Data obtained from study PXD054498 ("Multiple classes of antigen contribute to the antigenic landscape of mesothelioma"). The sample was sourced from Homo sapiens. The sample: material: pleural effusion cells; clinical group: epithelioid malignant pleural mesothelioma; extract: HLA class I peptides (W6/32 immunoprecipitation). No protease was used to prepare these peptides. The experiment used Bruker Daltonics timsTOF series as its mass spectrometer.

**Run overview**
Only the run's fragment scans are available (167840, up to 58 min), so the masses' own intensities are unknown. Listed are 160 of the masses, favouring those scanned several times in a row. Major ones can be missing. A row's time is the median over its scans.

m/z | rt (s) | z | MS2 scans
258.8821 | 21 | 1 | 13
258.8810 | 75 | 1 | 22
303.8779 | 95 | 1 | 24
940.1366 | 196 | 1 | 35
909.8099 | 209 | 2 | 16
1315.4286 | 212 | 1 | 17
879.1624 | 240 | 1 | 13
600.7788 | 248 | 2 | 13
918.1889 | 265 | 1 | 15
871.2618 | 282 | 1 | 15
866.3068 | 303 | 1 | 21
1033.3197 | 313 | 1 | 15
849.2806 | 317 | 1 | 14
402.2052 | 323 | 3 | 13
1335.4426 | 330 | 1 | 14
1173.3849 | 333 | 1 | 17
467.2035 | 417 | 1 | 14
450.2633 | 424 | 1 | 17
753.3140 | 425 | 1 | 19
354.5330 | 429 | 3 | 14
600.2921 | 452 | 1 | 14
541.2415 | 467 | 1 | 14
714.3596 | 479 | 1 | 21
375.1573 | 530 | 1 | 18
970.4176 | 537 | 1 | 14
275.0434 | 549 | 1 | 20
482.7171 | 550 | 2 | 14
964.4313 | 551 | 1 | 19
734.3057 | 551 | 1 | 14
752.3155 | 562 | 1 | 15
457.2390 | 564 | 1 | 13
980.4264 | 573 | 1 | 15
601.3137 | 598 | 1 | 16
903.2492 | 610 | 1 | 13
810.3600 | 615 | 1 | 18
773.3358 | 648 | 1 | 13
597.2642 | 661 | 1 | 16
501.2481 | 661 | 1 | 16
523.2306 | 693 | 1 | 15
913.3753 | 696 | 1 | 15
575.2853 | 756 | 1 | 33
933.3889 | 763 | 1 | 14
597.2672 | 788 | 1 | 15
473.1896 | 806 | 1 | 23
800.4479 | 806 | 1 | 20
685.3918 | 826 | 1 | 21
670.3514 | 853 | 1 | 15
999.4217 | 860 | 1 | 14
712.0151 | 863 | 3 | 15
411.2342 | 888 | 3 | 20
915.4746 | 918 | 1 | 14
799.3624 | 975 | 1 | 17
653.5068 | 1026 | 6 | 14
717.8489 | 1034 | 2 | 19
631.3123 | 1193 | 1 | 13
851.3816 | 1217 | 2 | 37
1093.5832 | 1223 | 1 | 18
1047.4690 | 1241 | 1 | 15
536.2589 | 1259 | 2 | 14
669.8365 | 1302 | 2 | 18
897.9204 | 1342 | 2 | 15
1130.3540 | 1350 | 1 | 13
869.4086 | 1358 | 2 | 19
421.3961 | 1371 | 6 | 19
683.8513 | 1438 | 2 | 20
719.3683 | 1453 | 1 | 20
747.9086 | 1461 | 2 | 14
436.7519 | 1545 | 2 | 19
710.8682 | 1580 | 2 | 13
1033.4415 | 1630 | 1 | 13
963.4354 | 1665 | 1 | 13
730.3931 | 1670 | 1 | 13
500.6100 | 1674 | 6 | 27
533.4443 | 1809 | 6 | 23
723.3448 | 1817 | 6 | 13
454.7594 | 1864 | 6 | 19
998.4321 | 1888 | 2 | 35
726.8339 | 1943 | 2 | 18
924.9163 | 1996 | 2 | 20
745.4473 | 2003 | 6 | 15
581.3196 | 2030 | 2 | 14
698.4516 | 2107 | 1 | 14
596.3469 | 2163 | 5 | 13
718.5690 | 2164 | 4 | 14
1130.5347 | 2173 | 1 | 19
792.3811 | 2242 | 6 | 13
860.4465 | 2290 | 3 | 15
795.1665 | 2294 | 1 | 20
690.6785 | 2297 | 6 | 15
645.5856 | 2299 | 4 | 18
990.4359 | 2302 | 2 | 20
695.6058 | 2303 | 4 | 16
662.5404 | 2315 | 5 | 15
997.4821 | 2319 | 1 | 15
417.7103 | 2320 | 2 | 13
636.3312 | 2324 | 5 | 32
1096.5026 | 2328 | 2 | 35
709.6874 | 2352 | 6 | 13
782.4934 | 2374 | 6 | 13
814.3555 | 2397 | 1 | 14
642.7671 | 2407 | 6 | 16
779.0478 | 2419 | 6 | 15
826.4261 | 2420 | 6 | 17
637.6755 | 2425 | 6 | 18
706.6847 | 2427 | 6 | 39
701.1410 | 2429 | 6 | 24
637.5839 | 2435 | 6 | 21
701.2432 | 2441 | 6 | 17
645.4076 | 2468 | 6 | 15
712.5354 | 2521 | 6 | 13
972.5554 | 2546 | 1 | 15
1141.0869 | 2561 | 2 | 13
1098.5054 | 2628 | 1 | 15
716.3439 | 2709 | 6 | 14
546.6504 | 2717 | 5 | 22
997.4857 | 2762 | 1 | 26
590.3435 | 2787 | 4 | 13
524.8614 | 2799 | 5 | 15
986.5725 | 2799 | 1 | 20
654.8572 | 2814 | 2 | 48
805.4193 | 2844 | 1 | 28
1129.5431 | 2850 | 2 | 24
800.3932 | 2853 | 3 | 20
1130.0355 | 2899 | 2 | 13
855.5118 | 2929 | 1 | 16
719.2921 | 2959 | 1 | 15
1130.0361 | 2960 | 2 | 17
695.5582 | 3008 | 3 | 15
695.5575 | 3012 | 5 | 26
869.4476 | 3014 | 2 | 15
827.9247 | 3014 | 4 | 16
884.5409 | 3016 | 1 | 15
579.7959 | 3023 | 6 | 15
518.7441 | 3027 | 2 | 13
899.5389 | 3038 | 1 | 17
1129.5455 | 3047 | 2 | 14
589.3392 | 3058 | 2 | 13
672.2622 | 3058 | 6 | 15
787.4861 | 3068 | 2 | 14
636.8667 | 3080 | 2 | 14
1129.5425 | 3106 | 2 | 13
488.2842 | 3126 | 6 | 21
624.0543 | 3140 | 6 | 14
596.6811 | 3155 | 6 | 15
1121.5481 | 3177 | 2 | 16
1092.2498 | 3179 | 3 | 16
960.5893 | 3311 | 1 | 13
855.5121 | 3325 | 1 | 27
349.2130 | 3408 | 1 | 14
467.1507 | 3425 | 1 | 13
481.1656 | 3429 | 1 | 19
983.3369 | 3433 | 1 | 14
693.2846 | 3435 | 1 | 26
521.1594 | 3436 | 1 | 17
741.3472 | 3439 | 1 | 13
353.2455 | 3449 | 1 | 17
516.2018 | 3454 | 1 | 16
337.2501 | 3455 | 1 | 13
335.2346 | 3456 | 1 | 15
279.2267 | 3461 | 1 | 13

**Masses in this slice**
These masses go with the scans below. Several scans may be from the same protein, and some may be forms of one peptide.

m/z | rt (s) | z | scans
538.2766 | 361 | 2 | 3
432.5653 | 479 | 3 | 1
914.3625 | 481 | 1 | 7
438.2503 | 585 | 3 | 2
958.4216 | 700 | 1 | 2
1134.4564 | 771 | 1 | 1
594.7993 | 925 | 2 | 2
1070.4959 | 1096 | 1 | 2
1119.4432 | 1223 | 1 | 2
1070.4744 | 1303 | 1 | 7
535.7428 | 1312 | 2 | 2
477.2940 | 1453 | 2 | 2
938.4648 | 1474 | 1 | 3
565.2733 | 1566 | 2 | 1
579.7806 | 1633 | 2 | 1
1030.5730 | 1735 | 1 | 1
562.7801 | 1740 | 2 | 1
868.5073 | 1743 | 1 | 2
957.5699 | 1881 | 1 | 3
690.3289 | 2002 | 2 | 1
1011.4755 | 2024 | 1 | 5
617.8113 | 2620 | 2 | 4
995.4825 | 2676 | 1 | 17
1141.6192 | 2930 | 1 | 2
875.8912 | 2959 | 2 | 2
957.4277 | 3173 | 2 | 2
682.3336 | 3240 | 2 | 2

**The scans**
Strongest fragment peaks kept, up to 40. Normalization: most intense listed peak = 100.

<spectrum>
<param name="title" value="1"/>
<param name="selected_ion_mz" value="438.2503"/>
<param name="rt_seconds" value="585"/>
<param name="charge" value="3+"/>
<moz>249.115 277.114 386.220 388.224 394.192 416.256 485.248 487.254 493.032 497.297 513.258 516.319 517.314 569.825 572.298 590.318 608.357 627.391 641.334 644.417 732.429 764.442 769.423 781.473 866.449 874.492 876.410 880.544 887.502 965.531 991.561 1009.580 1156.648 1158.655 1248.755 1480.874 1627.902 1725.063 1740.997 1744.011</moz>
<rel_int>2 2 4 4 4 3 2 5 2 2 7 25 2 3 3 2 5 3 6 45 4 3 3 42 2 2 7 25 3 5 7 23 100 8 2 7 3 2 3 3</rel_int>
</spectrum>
Peak identities: 388.224 is y3, 516.319 is y4, 644.417 is y5, 781.473 is y6, 880.544 is y7, 1009.580 is y8, 1156.648 is y9, 386.220 is y9^3+, 569.825 is b10^2+, 627.391 is y5-NH3, 764.442 is y6-NH3, 991.561 is y8-H2O, 277.114 is internal-FE, 517.314 is y4 iso1
Proposed sequence: GVFEVHKKNVR
Posterior probability: 0.99
Source protein: Gamma-interferon-inducible protein 16 (IFI16, Q16666)

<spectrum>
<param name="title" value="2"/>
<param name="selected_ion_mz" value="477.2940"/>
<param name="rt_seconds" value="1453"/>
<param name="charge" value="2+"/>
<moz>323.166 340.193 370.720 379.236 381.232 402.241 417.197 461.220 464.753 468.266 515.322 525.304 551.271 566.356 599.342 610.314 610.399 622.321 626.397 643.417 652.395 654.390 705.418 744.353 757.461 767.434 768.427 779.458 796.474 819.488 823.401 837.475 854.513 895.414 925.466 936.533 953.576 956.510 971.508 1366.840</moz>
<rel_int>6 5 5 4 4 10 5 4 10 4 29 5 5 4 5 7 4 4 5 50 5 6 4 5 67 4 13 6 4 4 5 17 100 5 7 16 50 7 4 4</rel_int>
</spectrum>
Peak identities: 402.241 is y3, 515.322 is y4, 643.417 is y5, 757.461 is y6, 379.236 is y6^2+, 854.513 is y7, 779.458 is b7, 626.397 is y5-NH3, 370.720 is y6-NH3^2+, 837.475 is y7-NH3, 381.232 is b7-H2O^2+, 953.576 is parent, 340.193 is internal-PNK, 566.356 is internal-PNKII
Proposed sequence: VPNKIINR
Posterior probability: 0.98
Source protein: Gamma-interferon-inducible protein 16 (IFI16, Q16666)

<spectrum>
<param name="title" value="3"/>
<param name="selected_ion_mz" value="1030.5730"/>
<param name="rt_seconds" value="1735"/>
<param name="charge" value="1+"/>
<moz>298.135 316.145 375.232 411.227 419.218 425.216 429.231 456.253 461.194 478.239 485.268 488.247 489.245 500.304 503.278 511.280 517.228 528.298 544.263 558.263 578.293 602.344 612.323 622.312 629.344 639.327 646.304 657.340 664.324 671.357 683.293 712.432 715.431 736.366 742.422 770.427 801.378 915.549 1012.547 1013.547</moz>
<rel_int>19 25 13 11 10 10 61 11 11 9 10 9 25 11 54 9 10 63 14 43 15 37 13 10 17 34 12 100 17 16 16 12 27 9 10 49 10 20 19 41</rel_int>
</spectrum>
Peak identities: 503.278 is y4, 602.344 is y5, 715.431 is y6, 915.549 is y8, 316.145 is b3, 429.231 is b4, 528.298 is b5, 657.340 is b6, 770.427 is b7, 485.268 is y4-H2O, 411.227 is b4-H2O, 639.327 is b6-H2O, 500.304 is a5, 629.344 is a6, 742.422 is a7, 1012.547 is parent-H2O, 1013.547 is parent-NH3
Proposed sequence: DSILVEINK
Posterior probability: 0.99
Source protein: Plexin-B2 (PLXNB2, O15031)

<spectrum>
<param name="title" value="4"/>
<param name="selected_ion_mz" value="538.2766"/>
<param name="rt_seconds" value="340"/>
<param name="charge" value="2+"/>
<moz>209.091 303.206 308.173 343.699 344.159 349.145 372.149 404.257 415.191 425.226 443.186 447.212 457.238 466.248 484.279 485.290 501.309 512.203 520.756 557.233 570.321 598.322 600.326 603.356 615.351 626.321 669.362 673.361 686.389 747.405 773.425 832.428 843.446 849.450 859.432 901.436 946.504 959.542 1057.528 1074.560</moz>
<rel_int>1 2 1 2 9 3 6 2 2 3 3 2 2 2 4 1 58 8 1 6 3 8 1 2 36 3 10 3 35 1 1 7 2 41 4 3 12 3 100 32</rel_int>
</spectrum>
Peak identities: 303.206 is y2, 404.257 is y3, 501.309 is y4, 615.351 is y5, 308.173 is y5^2+, 686.389 is y6, 343.699 is y6^2+, 849.450 is y7, 425.226 is y7^2+, 946.504 is y8, 901.436 is b8, 484.279 is y4-NH3, 598.322 is y5-NH3, 669.362 is y6-NH3, 832.428 is y7-NH3, 209.091 is b2-H2O, 372.149 is b3-H2O, 443.186 is b4-H2O, 557.233 is b5-H2O, 349.145 is internal-YAN, 485.290 is y4-NH3 iso1
Proposed sequence: EPYANPTKR
Posterior probability: 0.99
Source protein: Heterogeneous nuclear ribonucleoprotein M (HNRNPM, P52272)

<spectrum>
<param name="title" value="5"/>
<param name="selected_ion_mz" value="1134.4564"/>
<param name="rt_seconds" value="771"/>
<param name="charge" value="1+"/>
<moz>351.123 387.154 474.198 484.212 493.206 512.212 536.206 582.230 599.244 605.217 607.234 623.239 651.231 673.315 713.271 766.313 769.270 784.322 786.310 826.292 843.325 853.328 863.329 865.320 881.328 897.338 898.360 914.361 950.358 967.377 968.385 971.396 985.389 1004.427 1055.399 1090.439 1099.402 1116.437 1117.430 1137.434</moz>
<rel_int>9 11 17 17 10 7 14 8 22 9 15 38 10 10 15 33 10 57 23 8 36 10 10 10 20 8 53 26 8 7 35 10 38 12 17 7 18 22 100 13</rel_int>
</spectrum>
Peak identities: 351.123 is y3, 536.206 is y5, 623.239 is y6, 786.310 is y7, 843.325 is y8, 914.361 is y9, 971.396 is y10, 512.212 is b5, 599.244 is b6, 784.322 is b8, 898.360 is b9, 985.389 is b10, 605.217 is y6-H2O, 769.270 is y7-NH3, 826.292 is y8-NH3, 897.338 is y9-NH3, 766.313 is b8-H2O, 881.328 is b9-NH3, 967.377 is b10-H2O, 968.385 is b10-NH3, 484.212 is a5, 1116.437 is parent-H2O, 1117.430 is parent-NH3, 387.154 is internal-SGQN
Proposed sequence: YGAGYSGQNSM
Posterior probability: 0.90
Source protein: Heterogeneous nuclear ribonucleoprotein F (HNRNPF, P52597)

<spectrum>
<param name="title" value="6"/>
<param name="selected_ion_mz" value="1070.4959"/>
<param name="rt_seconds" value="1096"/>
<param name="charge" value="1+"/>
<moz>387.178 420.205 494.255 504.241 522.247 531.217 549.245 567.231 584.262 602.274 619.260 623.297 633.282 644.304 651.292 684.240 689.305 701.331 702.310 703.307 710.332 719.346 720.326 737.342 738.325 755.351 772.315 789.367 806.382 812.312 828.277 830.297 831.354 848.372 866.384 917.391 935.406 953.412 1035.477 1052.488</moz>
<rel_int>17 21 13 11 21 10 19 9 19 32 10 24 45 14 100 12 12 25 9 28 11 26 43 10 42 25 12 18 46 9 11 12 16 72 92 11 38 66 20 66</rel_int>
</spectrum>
Peak identities: 420.205 is y4, 549.245 is y5, 719.346 is y7, 806.382 is y8, 522.247 is b5, 651.292 is b6, 738.325 is b7, 866.384 is b8, 953.412 is b9, 701.331 is y7-H2O, 504.241 is b5-H2O, 633.282 is b6-H2O, 848.372 is b8-H2O, 935.406 is b9-H2O, 494.255 is a5, 623.297 is a6, 710.332 is a7, 1052.488 is parent-H2O, 387.178 is internal-SGLE
Proposed sequence: TYSGLESQSV
Posterior probability: 0.99
Source protein: Heterogeneous nuclear ribonucleoprotein F (HNRNPF, P52597)

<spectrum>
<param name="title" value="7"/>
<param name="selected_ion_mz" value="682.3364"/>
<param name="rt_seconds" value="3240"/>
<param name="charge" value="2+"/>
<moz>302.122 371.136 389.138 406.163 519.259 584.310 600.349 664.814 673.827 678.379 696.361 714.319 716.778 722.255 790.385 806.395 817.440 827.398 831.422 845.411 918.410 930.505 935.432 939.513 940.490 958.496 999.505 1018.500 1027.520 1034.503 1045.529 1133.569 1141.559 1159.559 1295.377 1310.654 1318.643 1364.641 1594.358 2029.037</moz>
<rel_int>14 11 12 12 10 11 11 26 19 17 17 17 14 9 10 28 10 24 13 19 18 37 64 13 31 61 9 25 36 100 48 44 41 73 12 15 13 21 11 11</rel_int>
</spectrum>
Peak identities: 519.259 is y4, 806.395 is y6, 935.432 is y7, 1034.503 is y8, 1133.569 is y9, 845.411 is b7, 958.496 is b8, 1045.529 is b9, 1159.559 is b10, 389.138 is y3-NH3, 918.410 is y7-NH3, 696.361 is b6-H2O, 827.398 is b7-H2O, 940.490 is b8-H2O, 1027.520 is b9-H2O, 1141.559 is b10-H2O, 930.505 is a8, 673.827 is parent-NH3^2+
Proposed sequence: ETVVERMLSNW
Posterior probability: 0.99
Source protein: Plexin-B2 (PLXNB2, O15031)

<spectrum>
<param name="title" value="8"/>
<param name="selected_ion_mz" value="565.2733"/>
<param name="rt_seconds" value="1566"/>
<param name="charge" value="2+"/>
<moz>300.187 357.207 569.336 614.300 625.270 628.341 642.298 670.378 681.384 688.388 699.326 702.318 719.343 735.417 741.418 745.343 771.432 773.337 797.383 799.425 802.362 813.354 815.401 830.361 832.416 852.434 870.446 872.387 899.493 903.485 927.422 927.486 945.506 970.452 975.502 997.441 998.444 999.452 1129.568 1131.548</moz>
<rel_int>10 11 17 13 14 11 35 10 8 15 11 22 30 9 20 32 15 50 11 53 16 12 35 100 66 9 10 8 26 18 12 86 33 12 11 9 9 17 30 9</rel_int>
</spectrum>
Peak identities: 300.187 is y3, 357.207 is y4, 642.298 is b6, 773.337 is b7, 830.361 is b8, 927.422 is b9, 998.444 is b10, 625.270 is b6-NH3, 614.300 is a6, 745.343 is a7, 802.362 is a8, 970.452 is a10
Proposed sequence: ERMGPAMGPAL
Posterior probability: 0.99
Source protein: Heterogeneous nuclear ribonucleoprotein M (HNRNPM, P52272)

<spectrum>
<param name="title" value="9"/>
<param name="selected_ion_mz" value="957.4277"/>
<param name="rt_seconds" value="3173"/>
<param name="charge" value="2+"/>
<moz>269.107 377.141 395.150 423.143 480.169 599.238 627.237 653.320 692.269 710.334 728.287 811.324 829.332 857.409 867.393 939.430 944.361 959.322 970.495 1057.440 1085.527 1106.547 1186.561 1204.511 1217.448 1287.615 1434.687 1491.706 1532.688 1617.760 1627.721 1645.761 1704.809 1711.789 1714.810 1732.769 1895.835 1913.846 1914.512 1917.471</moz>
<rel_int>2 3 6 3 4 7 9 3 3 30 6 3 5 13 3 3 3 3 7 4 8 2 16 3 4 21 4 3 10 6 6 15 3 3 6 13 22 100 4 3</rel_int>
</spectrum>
Peak identities: 269.107 is y2, 653.320 is y5, 710.334 is y6, 857.409 is y7, 970.495 is y8, 1085.527 is y9, 1186.561 is y10, 1287.615 is y11, 1434.687 is y12, 1491.706 is y13, 1711.789 is y15, 423.143 is b4, 480.169 is b5, 627.237 is b6, 728.287 is b7, 829.332 is b8, 944.361 is b9, 1057.440 is b10, 1204.511 is b11, 1645.761 is b15, 1732.769 is b16, 811.324 is b8-H2O, 1627.721 is b15-H2O, 395.150 is a4, 599.238 is a6, 1617.760 is a15, 1913.846 is parent
Proposed sequence: SDGYGFTTDLFGRDLSY
Posterior probability: 0.99
Source protein: Heterogeneous nuclear ribonucleoprotein F (HNRNPF, P52597)

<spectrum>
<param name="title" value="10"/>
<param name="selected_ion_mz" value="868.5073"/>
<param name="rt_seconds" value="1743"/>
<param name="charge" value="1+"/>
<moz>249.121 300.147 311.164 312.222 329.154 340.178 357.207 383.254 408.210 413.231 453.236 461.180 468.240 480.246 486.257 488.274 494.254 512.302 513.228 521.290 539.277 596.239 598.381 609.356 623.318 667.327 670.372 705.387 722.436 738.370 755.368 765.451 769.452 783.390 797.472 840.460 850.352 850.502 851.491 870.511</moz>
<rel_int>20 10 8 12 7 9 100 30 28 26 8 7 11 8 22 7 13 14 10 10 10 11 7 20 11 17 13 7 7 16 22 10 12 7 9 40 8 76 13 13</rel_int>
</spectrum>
Peak identities: 357.207 is y3, 486.257 is y4, 670.372 is y6, 769.452 is y7, 312.222 is b3, 383.254 is b4, 512.302 is b5, 609.356 is b6, 722.436 is b7, 468.240 is y4-H2O, 539.277 is y5-H2O, 850.502 is parent-H2O, 851.491 is parent-NH3, 340.178 is internal-EPL, 413.231 is internal-VIAE
Proposed sequence: VVIAEPLQ
Posterior probability: 0.95
Source protein: Plexin-B2 (PLXNB2, O15031)

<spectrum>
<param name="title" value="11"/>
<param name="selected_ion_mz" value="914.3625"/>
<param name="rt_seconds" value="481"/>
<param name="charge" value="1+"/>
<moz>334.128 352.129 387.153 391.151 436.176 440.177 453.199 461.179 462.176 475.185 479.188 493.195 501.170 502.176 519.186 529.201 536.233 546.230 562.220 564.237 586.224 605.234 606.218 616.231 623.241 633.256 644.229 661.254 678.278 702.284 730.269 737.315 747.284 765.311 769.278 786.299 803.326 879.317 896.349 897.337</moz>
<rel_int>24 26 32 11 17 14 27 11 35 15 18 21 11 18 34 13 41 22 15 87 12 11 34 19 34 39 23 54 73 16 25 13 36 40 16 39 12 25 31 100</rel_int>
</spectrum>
Compared with scan 5, the neutral mass is about 220.09 Da lighter. Shared peaks include scan 5's y6 and y7. Shifted by that mass: that scan's b8 to 564.237 (b6 here), b9 to 678.278 (b7 here), b10 to 765.311 (b8 here).
Peak identities: 479.188 is y4, 623.241 is y6, 786.299 is y7, 436.176 is b5, 564.237 is b6, 678.278 is b7, 765.311 is b8, 461.179 is y4-H2O, 519.186 is y5-NH3, 605.234 is y6-H2O, 606.218 is y6-NH3, 769.278 is y7-NH3, 546.230 is b6-H2O, 661.254 is b7-NH3, 737.315 is a8, 896.349 is parent-H2O, 897.337 is parent-NH3, 387.153 is internal-SGQN
Proposed sequence: AGYSGQNSM
Posterior probability: 0.99
Source protein: Heterogeneous nuclear ribonucleoprotein F (HNRNPF, P52597)

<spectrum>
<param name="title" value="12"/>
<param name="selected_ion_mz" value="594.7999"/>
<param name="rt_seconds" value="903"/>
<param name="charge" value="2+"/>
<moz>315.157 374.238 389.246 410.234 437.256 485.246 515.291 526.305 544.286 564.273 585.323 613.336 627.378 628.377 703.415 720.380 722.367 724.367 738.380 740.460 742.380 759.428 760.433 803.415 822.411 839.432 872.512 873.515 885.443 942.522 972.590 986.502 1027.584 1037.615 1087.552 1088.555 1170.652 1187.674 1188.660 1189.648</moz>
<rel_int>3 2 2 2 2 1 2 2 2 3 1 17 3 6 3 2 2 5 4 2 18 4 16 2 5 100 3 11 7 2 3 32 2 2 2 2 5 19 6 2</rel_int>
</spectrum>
Peak identities: 389.246 is y3, 526.305 is y4, 613.336 is y5, 742.380 is y6, 839.432 is y7, 986.502 is y8, 1087.552 is y9, 544.286 is y9^2+, 724.367 is y6-H2O, 822.411 is y7-NH3, 485.246 is y8-NH3^2+, 564.273 is internal-PESHL, 720.380 is internal-PESHLR
Proposed sequence: TTFPESHLRT
Posterior probability: 0.99
Source protein: Gamma-interferon-inducible protein 16 (IFI16, Q16666)

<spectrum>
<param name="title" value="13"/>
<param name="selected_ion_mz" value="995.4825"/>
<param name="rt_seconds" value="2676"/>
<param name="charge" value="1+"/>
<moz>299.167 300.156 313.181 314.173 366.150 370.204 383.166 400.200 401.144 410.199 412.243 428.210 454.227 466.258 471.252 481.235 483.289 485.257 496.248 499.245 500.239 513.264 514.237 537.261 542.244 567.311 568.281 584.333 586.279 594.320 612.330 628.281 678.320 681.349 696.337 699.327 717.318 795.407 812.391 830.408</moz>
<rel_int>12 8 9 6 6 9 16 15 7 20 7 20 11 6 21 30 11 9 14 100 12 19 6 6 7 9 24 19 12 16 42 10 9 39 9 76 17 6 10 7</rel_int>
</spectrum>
Peak identities: 568.281 is y5, 696.337 is y6, 795.407 is y7, 300.156 is b3, 428.210 is b4, 499.245 is b5, 612.330 is b6, 830.408 is b8, 366.150 is y3-H2O, 678.320 is y6-H2O, 410.199 is b4-H2O, 481.235 is b5-H2O, 594.320 is b6-H2O, 681.349 is b7-H2O, 812.391 is b8-H2O, 471.252 is a5, 584.333 is a6, 299.167 is internal-AVQ, 313.181 is internal-QAI, 370.204 is internal-AVQA
Proposed sequence: EAVQAISMF
Posterior probability: 0.99
Source protein: Heterogeneous nuclear ribonucleoprotein M (HNRNPM, P52272) (or a close relative)

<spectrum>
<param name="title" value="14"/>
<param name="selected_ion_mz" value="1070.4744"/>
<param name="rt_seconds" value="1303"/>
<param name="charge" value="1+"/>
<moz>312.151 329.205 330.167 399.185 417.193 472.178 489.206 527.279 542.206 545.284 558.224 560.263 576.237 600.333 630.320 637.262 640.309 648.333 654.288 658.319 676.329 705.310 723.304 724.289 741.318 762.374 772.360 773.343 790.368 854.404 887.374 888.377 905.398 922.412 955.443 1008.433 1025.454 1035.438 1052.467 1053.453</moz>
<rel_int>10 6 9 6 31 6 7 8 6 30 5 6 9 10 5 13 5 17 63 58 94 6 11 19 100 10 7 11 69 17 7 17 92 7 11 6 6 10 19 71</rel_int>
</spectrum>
Peak identities: 654.288 is y5, 741.318 is y6, 854.404 is y7, 955.443 is y8, 330.167 is b3, 417.193 is b4, 545.284 is b5, 676.329 is b6, 790.368 is b7, 905.398 is b8, 637.262 is y5-NH3, 723.304 is y6-H2O, 724.289 is y6-NH3, 399.185 is b4-H2O, 527.279 is b5-H2O, 658.319 is b6-H2O, 772.360 is b7-H2O, 773.343 is b7-NH3, 887.374 is b8-H2O, 888.377 is b8-NH3, 648.333 is a6, 762.374 is a7, 1052.467 is parent-H2O, 1053.453 is parent-NH3, 489.206 is internal-KMND
Proposed sequence: DTISKMNDF
Posterior probability: 0.99
Source protein: Gamma-interferon-inducible protein 16 (IFI16, Q16666)

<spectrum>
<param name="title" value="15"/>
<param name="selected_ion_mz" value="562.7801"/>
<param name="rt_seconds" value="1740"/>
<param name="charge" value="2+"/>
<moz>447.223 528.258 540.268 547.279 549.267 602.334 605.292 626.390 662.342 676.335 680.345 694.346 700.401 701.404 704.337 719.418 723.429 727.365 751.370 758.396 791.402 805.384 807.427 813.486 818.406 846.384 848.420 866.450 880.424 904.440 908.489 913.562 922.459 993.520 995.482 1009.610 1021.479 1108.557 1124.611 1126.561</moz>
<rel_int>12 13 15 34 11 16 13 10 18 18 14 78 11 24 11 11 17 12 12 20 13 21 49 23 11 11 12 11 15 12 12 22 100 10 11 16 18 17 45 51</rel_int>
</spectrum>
Peak identities: 547.279 is y5, 694.346 is y6, 807.427 is y7, 922.459 is y8, 791.402 is b7, 676.335 is y6-H2O, 904.440 is y8-H2O
Proposed sequence: TTDLFGRDLS
Posterior probability: 0.98
Source protein: Heterogeneous nuclear ribonucleoprotein F (HNRNPF, P52597)

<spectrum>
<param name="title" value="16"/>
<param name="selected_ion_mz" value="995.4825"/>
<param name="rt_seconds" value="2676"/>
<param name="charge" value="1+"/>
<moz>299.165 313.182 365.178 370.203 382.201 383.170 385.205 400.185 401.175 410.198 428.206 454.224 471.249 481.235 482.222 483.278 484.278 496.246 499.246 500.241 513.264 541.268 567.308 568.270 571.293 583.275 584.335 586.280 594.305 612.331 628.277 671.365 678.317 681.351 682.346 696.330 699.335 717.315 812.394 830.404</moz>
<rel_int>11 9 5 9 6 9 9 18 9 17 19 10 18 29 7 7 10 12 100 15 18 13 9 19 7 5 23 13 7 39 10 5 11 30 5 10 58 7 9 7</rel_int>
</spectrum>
The same precursor as scan 13 and at about the same time. Recurring here: scan 13's b4, b5, b6, b8, y5 and y6.
Peak identities: 568.270 is y5, 696.330 is y6, 428.206 is b4, 499.246 is b5, 612.331 is b6, 830.404 is b8, 678.317 is y6-H2O, 410.198 is b4-H2O, 481.235 is b5-H2O, 482.222 is b5-NH3, 594.305 is b6-H2O, 681.351 is b7-H2O, 682.346 is b7-NH3, 812.394 is b8-H2O, 471.249 is a5, 584.335 is a6, 299.165 is internal-AVQ, 313.182 is internal-QAI, 370.203 is internal-AVQA, 500.241 is b5 iso1
Proposed sequence: EAVQAISMF
Posterior probability: 0.99
Source protein: Heterogeneous nuclear ribonucleoprotein M (HNRNPM, P52272) (or a close relative)

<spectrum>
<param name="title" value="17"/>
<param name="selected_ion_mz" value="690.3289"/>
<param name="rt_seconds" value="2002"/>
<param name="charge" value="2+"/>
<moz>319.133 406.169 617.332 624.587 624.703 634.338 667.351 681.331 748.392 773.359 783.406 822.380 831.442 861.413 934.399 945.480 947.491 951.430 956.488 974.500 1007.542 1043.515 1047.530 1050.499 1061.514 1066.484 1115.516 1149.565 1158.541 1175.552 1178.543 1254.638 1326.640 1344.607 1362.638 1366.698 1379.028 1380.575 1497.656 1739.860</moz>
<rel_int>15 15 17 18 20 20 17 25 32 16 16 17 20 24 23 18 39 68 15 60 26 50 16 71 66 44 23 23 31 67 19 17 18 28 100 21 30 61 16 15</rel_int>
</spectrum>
Compared with scan 7, this peptide measures about 15.98 Da heavier. Moved by the same mass: scan 7's b7 to 861.413, b8 to 974.500, b9 to 1061.514, b10 to 1175.552, y6 to 822.380.
Peak identities: 319.133 is y2, 406.169 is y3, 822.380 is y6, 951.430 is y7, 1050.499 is y8, 1149.565 is y9, 861.413 is b7, 974.500 is b8, 1061.514 is b9, 1175.552 is b10, 934.399 is y7-NH3, 956.488 is b8-H2O, 1043.515 is b9-H2O, 1158.541 is b10-NH3, 681.331 is parent-H2O^2+
Proposed sequence: ETVVERM[+15.9949]LSNW
Posterior probability: 0.99
Source protein: Plexin-B2 (PLXNB2, O15031)

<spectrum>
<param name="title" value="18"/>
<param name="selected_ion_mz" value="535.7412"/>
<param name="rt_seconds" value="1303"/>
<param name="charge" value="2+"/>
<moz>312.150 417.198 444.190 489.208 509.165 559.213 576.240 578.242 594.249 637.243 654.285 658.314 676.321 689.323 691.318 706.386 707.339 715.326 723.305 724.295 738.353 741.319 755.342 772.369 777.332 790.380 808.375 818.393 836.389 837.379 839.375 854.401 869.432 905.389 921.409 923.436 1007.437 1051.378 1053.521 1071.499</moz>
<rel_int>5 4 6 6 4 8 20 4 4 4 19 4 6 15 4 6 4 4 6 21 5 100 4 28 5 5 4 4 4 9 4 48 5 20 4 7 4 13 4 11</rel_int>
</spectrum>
The same neutral mass as scan 14, at another charge and at about the same time. The peaks in common include scan 14's b4, b6, b7, b8, y5, y6 and y7.
Peak identities: 654.285 is y5, 741.319 is y6, 854.401 is y7, 417.198 is b4, 676.321 is b6, 790.380 is b7, 905.389 is b8, 509.165 is y4-NH3, 637.243 is y5-NH3, 723.305 is y6-H2O, 724.295 is y6-NH3, 836.389 is y7-H2O, 837.379 is y7-NH3, 312.150 is b3-H2O, 658.314 is b6-H2O, 772.369 is b7-H2O, 444.190 is b8-H2O^2+, 489.208 is internal-KMND
Proposed sequence: DTISKMNDF
Posterior probability: 0.99
Source protein: Gamma-interferon-inducible protein 16 (IFI16, Q16666)

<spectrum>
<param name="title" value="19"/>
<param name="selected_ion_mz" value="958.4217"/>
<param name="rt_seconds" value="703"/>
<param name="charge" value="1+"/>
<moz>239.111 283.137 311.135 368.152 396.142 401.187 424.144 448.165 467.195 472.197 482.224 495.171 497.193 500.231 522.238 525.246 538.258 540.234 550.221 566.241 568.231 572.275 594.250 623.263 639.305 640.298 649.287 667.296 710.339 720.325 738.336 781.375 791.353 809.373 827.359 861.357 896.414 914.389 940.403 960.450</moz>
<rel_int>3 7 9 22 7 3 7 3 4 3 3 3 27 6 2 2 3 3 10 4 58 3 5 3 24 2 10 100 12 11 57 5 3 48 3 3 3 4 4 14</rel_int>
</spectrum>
Peak identities: 720.325 is y7, 239.111 is b2, 368.152 is b3, 497.193 is b4, 568.231 is b5, 667.296 is b6, 738.336 is b7, 809.373 is b8, 550.221 is b5-H2O, 649.287 is b6-H2O, 791.353 is b8-H2O, 540.234 is a5, 639.305 is a6, 710.339 is a7, 781.375 is a8, 940.403 is parent-H2O, 396.142 is internal-HEE, 640.298 is a6 iso1
Proposed sequence: THEEAVAAM
Posterior probability: 0.99
Source protein: Heterogeneous nuclear ribonucleoprotein F (HNRNPF, P52597)

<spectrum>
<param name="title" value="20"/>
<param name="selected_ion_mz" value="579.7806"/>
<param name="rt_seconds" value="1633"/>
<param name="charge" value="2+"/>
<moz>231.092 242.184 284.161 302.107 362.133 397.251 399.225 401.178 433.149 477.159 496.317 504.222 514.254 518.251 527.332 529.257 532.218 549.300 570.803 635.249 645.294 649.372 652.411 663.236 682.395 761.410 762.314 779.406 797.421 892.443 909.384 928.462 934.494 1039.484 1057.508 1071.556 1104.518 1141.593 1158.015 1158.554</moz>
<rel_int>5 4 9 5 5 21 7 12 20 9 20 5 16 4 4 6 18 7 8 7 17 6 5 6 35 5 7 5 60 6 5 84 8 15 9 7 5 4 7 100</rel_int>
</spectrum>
Peak identities: 397.251 is y3, 496.317 is y4, 682.395 is y5, 797.421 is y6, 928.462 is y7, 1057.508 is y8, 529.257 is y8^2+, 231.092 is b2, 362.133 is b3, 477.159 is b4, 663.236 is b5, 762.314 is b6, 779.406 is y6-H2O, 1039.484 is y8-H2O, 635.249 is a5, 1158.554 is parent, 242.184 is internal-LK, 302.107 is internal-DW, 401.178 is internal-DWV, 433.149 is internal-MDW, 514.254 is internal-DWVL, 527.332 is internal-WVLK, 532.218 is internal-MDWV
Proposed sequence: TEMDWVLKH
Posterior probability: 0.99
Source protein: Heterogeneous nuclear ribonucleoprotein F (HNRNPF, P52597)

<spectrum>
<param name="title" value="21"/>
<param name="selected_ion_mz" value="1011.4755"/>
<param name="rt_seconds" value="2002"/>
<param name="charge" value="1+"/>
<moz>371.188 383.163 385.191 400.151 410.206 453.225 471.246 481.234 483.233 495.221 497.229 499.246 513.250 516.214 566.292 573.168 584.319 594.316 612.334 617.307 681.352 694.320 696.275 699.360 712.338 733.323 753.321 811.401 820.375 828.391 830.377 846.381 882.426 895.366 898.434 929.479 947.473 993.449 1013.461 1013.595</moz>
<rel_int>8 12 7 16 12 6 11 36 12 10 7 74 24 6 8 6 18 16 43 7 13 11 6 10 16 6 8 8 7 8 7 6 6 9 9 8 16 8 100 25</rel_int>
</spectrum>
Relative to scan 13, the neutral mass is about 15.99 Da heavier. The peaks in common include scan 13's b5 and b6. Shifted by that mass: scan 13's y6 to 712.338, y7 to 811.401.
Peak identities: 400.151 is y3, 513.250 is y4, 712.338 is y6, 811.401 is y7, 882.426 is y8, 499.246 is b5, 612.334 is b6, 699.360 is b7, 846.381 is b8, 495.221 is y4-H2O, 694.320 is y6-H2O, 410.206 is b4-H2O, 481.234 is b5-H2O, 594.316 is b6-H2O, 681.352 is b7-H2O, 828.391 is b8-H2O, 471.246 is a5, 947.473 is parent-CH4SO, 993.449 is parent-H2O
Proposed sequence: EAVQAISM[+15.9949]F
Posterior probability: 0.99
Source protein: Heterogeneous nuclear ribonucleoprotein M (HNRNPM, P52272) (or a close relative)

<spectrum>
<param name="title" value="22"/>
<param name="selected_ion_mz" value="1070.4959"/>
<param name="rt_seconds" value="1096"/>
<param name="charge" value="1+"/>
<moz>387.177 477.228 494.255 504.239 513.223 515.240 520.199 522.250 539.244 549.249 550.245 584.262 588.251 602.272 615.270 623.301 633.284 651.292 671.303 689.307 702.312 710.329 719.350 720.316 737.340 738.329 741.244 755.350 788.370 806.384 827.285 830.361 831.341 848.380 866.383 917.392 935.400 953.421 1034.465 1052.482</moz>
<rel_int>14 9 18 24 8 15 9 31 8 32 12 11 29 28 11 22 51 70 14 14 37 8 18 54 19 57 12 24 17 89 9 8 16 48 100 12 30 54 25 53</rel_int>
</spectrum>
The same precursor as scan 6 and at about the same time. Recurring here: that scan's b5, b6, b7, b8, b9, y5, y7 and y8.
Peak identities: 549.249 is y5, 719.350 is y7, 806.384 is y8, 522.250 is b5, 651.292 is b6, 738.329 is b7, 866.383 is b8, 953.421 is b9, 702.312 is y7-NH3, 788.370 is y8-H2O, 504.239 is b5-H2O, 633.284 is b6-H2O, 720.316 is b7-H2O, 848.380 is b8-H2O, 935.400 is b9-H2O, 494.255 is a5, 623.301 is a6, 710.329 is a7, 1052.482 is parent-H2O, 550.245 is y5 iso1
Proposed sequence: TYSGLESQSV
Posterior probability: 0.99
Source protein: Heterogeneous nuclear ribonucleoprotein F (HNRNPF, P52597)

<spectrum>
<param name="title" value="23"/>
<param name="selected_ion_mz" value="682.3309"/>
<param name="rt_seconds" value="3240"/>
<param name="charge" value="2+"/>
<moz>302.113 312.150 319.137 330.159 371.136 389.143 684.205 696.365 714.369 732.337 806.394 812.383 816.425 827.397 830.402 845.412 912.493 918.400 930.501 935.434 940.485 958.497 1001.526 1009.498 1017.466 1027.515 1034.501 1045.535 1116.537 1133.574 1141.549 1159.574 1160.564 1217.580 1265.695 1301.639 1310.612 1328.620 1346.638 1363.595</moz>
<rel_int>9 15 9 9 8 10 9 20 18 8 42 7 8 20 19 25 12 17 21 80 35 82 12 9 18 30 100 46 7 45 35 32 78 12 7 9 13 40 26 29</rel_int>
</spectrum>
The same precursor as scan 7 and at about the same time. The peaks in common include scan 7's b7, b8, b9, b10, y6, y7, y8 and y9.
Peak identities: 319.137 is y2, 806.394 is y6, 935.434 is y7, 1034.501 is y8, 1133.574 is y9, 330.159 is b3, 714.369 is b6, 845.412 is b7, 958.497 is b8, 1045.535 is b9, 1159.574 is b10, 302.113 is y2-NH3, 389.143 is y3-NH3, 918.400 is y7-NH3, 1017.466 is y8-NH3, 1116.537 is y9-NH3, 1217.580 is y10-NH3, 312.150 is b3-H2O, 696.365 is b6-H2O, 827.397 is b7-H2O, 940.485 is b8-H2O, 1027.515 is b9-H2O, 1141.549 is b10-H2O, 930.501 is a8
Proposed sequence: ETVVERMLSNW
Posterior probability: 0.99
Source protein: Plexin-B2 (PLXNB2, O15031)

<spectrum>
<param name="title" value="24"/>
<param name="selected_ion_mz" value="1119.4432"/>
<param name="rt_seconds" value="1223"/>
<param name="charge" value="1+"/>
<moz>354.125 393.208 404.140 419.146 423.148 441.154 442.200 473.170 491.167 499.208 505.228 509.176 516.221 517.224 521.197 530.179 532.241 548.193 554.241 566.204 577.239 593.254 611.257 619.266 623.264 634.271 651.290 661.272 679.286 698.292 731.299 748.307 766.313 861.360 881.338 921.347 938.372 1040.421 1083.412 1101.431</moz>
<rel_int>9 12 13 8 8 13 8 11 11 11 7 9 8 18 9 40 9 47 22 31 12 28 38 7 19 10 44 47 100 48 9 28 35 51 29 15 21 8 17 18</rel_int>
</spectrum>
Peak identities: 354.125 is y3, 441.154 is y4, 554.241 is y5, 611.257 is y6, 698.292 is y7, 861.360 is y8, 509.176 is b4, 566.204 is b5, 679.286 is b6, 766.313 is b7, 881.338 is b8, 938.372 is b9, 423.148 is y4-H2O, 593.254 is y6-H2O, 548.193 is b5-H2O, 661.272 is b6-H2O, 748.307 is b7-H2O, 651.290 is a6, 1101.431 is parent-H2O
Proposed sequence: EEYSGLSDGY
Posterior probability: 0.99
Source protein: Heterogeneous nuclear ribonucleoprotein F (HNRNPF, P52597)

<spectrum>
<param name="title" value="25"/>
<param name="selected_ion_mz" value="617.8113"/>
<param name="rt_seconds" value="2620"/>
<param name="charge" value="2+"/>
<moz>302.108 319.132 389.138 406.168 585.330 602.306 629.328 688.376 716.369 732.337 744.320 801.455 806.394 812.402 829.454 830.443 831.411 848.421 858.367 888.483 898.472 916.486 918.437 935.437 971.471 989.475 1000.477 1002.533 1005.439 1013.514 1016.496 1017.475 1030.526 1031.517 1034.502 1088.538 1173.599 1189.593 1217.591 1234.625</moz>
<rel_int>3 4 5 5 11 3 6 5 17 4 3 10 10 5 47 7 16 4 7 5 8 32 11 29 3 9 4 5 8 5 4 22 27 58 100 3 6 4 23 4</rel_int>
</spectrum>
Against scan 23, this peptide measures about 129.04 Da lighter. The peaks in common include that scan's y6, y7 and y8. Shifted by that mass: scan 23's b6 to 585.330 (b5 here), b7 to 716.369 (b6 here), b8 to 829.454 (b7 here), b9 to 916.486 (b8 here), b10 to 1030.526 (b9 here).
Peak identities: 406.168 is y3, 806.394 is y6, 935.437 is y7, 1034.502 is y8, 585.330 is b5, 716.369 is b6, 829.454 is b7, 916.486 is b8, 1030.526 is b9, 302.108 is y2-NH3, 389.138 is y3-NH3, 1016.496 is y8-H2O, 1017.475 is y8-NH3, 898.472 is b8-H2O, 688.376 is a6, 801.455 is a7, 888.483 is a8, 1002.533 is a9, 1234.625 is parent
Proposed sequence: TVVERMLSNW
Posterior probability: 0.99
Source protein: Plexin-B2 (PLXNB2, O15031)

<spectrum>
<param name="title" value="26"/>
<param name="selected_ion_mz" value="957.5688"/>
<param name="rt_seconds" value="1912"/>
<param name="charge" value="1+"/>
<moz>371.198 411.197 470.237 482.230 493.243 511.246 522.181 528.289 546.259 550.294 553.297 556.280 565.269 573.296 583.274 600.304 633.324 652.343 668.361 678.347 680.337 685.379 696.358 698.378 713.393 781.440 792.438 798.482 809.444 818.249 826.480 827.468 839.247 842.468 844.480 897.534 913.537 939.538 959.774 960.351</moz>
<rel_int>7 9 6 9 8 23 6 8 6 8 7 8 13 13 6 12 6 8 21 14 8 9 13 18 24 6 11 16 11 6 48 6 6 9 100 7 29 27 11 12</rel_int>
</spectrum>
Peak identities: 371.198 is b3, 600.304 is b6, 713.393 is b7, 826.480 is b8, 411.197 is b4-NH3, 482.230 is b5-NH3, 583.274 is b6-NH3, 696.358 is b7-NH3, 809.444 is b8-NH3, 798.482 is a8, 939.538 is parent-H2O
Proposed sequence: VRDGATLIL
Posterior probability: 0.90
Source protein: Plexin-B2 (PLXNB2, O15031)

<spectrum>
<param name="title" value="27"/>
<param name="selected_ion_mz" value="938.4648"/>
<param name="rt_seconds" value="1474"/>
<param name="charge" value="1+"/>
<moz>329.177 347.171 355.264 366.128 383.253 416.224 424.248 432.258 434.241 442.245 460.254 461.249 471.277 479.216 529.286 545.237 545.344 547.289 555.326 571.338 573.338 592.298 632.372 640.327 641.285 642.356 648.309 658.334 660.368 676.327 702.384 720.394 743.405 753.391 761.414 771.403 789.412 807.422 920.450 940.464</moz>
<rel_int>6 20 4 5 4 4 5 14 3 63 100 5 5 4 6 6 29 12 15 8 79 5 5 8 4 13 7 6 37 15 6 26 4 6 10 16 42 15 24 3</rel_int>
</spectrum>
Peak identities: 366.128 is y3, 479.216 is y4, 592.298 is y5, 720.394 is y6, 807.422 is y7, 347.171 is b3, 460.254 is b4, 573.338 is b5, 660.368 is b6, 789.412 is b7, 702.384 is y6-H2O, 442.245 is b4-H2O, 555.326 is b5-H2O, 642.356 is b6-H2O, 771.403 is b7-H2O, 432.258 is a4, 545.344 is a5, 632.372 is a6, 761.414 is a7, 920.450 is parent-H2O, 355.264 is internal-KLI, 461.249 is b4 iso1
Proposed sequence: MSKLISEM
Posterior probability: 0.99
Source protein: Gamma-interferon-inducible protein 16 (IFI16, Q16666) (or a close relative)

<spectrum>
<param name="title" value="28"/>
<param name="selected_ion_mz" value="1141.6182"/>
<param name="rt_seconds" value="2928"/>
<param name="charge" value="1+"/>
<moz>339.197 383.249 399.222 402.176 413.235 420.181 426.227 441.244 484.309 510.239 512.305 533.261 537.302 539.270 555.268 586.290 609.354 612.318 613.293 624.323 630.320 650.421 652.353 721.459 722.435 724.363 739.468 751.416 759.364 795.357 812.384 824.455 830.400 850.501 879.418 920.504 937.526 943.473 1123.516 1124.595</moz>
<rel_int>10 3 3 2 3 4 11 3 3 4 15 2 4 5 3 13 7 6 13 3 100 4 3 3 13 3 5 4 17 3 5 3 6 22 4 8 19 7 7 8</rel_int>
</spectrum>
Against scan 10, this peptide measures about 273.11 Da heavier. Recurring here: that scan's b4, b5, b6 and b7. Moved by the same mass: that scan's y3 to 630.320 (y5 here), y4 to 759.364 (y6 here), y6 to 943.473 (y8 here).
Peak identities: 420.181 is y3, 533.261 is y4, 630.320 is y5, 759.364 is y6, 830.400 is y7, 943.473 is y8, 383.249 is b4, 512.305 is b5, 609.354 is b6, 722.435 is b7, 850.501 is b8, 937.526 is b9, 402.176 is y3-H2O, 612.318 is y5-H2O, 613.293 is y5-NH3, 812.384 is y7-H2O, 920.504 is b9-NH3, 484.309 is a5, 1124.595 is parent-NH3, 339.197 is internal-PLQ, 413.235 is internal-VIAE, 426.227 is internal-PLQS
Proposed sequence: VVIAEPLQSW
Posterior probability: 0.99
Source protein: Plexin-B2 (PLXNB2, O15031)

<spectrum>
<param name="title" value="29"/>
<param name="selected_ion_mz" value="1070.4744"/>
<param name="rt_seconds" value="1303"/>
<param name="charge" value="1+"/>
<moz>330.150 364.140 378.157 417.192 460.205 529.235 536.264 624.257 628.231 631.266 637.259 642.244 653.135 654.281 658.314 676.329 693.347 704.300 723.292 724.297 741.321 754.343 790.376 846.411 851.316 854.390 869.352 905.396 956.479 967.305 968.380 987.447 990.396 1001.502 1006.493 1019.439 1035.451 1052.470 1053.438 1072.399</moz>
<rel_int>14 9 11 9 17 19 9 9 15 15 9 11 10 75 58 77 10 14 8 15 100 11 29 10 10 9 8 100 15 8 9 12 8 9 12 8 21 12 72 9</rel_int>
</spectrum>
Same precursor as scan 14 and at about the same time. Shared peaks include scan 14's b4, b6, b7, b8, y5, y6 and y7.
Peak identities: 654.281 is y5, 741.321 is y6, 854.390 is y7, 417.192 is b4, 676.329 is b6, 790.376 is b7, 905.396 is b8, 637.259 is y5-NH3, 723.292 is y6-H2O, 724.297 is y6-NH3, 658.314 is b6-H2O, 1052.470 is parent-H2O, 1053.438 is parent-NH3
Proposed sequence: DTISKMNDF
Posterior probability: 0.99
Source protein: Gamma-interferon-inducible protein 16 (IFI16, Q16666)

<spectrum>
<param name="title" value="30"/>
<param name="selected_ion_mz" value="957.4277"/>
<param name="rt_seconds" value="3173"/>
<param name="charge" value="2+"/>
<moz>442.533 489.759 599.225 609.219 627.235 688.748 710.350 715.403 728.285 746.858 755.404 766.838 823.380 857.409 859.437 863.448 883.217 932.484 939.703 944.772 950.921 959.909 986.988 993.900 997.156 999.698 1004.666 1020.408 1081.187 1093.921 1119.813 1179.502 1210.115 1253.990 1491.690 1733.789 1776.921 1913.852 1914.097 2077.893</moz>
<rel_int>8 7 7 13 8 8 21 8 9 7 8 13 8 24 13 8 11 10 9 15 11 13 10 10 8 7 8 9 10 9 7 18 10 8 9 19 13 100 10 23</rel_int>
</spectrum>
The same precursor as scan 9 and at about the same time. The peaks in common include that scan's b6, b7, y6, y7 and y13.
Peak identities: 710.350 is y6, 857.409 is y7, 1491.690 is y13, 627.235 is b6, 728.285 is b7, 766.838 is b14^2+, 823.380 is b15^2+, 609.219 is b6-H2O, 1913.852 is parent
Proposed sequence: SDGYGFTTDLFGRDLSY
Posterior probability: 0.90
Source protein: Heterogeneous nuclear ribonucleoprotein F (HNRNPF, P52597)

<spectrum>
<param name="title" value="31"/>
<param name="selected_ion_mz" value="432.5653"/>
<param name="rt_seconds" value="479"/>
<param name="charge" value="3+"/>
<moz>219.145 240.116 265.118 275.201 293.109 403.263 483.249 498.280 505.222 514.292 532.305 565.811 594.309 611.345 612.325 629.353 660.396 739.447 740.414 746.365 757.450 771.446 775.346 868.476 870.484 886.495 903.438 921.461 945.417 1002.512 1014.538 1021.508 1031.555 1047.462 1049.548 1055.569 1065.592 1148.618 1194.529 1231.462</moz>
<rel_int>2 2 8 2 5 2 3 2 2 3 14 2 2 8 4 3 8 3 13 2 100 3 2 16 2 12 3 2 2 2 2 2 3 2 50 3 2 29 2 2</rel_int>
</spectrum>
Peak identities: 275.201 is y2, 403.263 is y3, 532.305 is y4, 660.396 is y5, 757.450 is y6, 886.495 is y7, 1049.548 is y8, 1148.618 is y9, 1021.508 is b8, 514.292 is y4-H2O, 739.447 is y6-H2O, 740.414 is y6-NH3, 868.476 is y7-H2O, 1031.555 is y8-H2O, 565.811 is y9-H2O^2+, 746.365 is b6-H2O, 219.145 is a2, 265.118 is internal-YE-CO, 293.109 is internal-YE, 483.249 is internal-PKEQ, 611.345 is internal-PKEQK
Proposed sequence: FVYEPKEQKK
Posterior probability: 0.99
Source protein: Gamma-interferon-inducible protein 16 (IFI16, Q16666)

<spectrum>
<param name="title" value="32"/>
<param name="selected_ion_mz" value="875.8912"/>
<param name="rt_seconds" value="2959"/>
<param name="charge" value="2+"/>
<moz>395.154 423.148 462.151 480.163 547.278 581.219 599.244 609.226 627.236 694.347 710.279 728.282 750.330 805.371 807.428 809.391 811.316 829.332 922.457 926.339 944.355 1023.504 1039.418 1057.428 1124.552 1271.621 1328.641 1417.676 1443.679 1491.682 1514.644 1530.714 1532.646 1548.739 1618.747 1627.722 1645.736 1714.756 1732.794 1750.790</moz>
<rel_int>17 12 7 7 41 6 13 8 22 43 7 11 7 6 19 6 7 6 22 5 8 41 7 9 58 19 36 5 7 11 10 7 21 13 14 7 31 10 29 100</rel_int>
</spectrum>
Compared with scan 9, the neutral mass is about 163.07 Da lighter. The peaks in common include scan 9's b4, b5, b6, b7, b8, b9, b10 and b15. Shifted by that mass: that scan's y7 to 694.347 (y6 here), y8 to 807.428 (y7 here), y9 to 922.457 (y8 here), y10 to 1023.504 (y9 here), y11 to 1124.552 (y10 here).
Peak identities: 547.278 is y5, 694.347 is y6, 807.428 is y7, 922.457 is y8, 1023.504 is y9, 1124.552 is y10, 1271.621 is y11, 1328.641 is y12, 1491.682 is y13, 1548.739 is y14, 423.148 is b4, 480.163 is b5, 627.236 is b6, 728.282 is b7, 829.332 is b8, 944.355 is b9, 1057.428 is b10, 1532.646 is b14, 1645.736 is b15, 1530.714 is y14-H2O, 462.151 is b5-H2O, 609.226 is b6-H2O, 710.279 is b7-H2O, 811.316 is b8-H2O, 926.339 is b9-H2O, 1039.418 is b10-H2O, 1514.644 is b14-H2O, 1627.722 is b15-H2O, 395.154 is a4, 599.244 is a6, 1750.790 is parent
Proposed sequence: SDGYGFTTDLFGRDLS
Posterior probability: 0.99
Source protein: Heterogeneous nuclear ribonucleoprotein F (HNRNPF, P52597)

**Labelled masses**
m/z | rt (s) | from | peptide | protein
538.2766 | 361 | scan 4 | EPYANPTKR | HNRNPM
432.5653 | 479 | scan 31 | FVYEPKEQKK | IFI16
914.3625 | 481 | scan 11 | AGYSGQNSM | HNRNPF
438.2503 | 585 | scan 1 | GVFEVHKKNVR | IFI16
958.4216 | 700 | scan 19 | THEEAVAAM | HNRNPF
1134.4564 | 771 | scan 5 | YGAGYSGQNSM | HNRNPF
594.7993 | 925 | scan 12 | TTFPESHLRT | IFI16
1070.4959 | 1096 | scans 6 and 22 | TYSGLESQSV | HNRNPF
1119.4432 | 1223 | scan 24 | EEYSGLSDGY | HNRNPF
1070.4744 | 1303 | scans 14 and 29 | DTISKMNDF | IFI16
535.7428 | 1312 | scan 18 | DTISKMNDF | IFI16
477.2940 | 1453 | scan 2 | VPNKIINR | IFI16
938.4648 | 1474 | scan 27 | MSKLISEM | IFI16 (or a close relative)
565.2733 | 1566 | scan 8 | ERMGPAMGPAL | HNRNPM
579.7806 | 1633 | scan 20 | TEMDWVLKH | HNRNPF
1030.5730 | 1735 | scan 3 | DSILVEINK | PLXNB2
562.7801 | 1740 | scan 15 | TTDLFGRDLS | HNRNPF
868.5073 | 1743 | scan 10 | VVIAEPLQ | PLXNB2
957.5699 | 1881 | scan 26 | VRDGATLIL | PLXNB2
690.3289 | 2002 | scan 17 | ETVVERM[+15.9949]LSNW | PLXNB2
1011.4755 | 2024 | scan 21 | EAVQAISM[+15.9949]F | HNRNPM (or a close relative)
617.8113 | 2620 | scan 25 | TVVERMLSNW | PLXNB2
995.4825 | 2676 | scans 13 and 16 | EAVQAISMF | HNRNPM (or a close relative)
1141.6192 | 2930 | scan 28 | VVIAEPLQSW | PLXNB2
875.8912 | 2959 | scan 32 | SDGYGFTTDLFGRDLS | HNRNPF
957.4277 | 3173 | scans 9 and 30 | SDGYGFTTDLFGRDLSY | HNRNPF
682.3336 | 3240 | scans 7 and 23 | ETVVERMLSNW | PLXNB2

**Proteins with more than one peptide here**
- Scans 1, 2, 12, 14, 18, 27, 29 and 31: 6 peptides of Gamma-interferon-inducible protein 16 (IFI16, Q16666). These scans cover residues 290-297, 375-382, 419-428, 447-455, 589-598 and 689-699 of its 785 residues. 1 of the peptides could also come from a close relative.
- Scans 3, 7, 10, 17, 23, 25, 26 and 28: 6 peptides of Plexin-B2 (PLXNB2, O15031). These scans cover residues 430-438, 1017-1026, 1394-1404 and 1550-1558 of its 1838 residues.
- Scans 4, 8, 13, 16 and 21: 3 peptides of Heterogeneous nuclear ribonucleoprotein M (HNRNPM, P52272). These scans cover residues 62-70, 256-264 and 590-600 of its 730 residues. 1 of the peptides could also come from a close relative.
- Scans 5, 6, 9, 11, 15, 19, 20, 22, 24, 30 and 32: 9 peptides of Heterogeneous nuclear ribonucleoprotein F (HNRNPF, P52597). These scans cover residues 91-99, 244-266, 337-345, 388-397 and 401-411 of its 415 residues.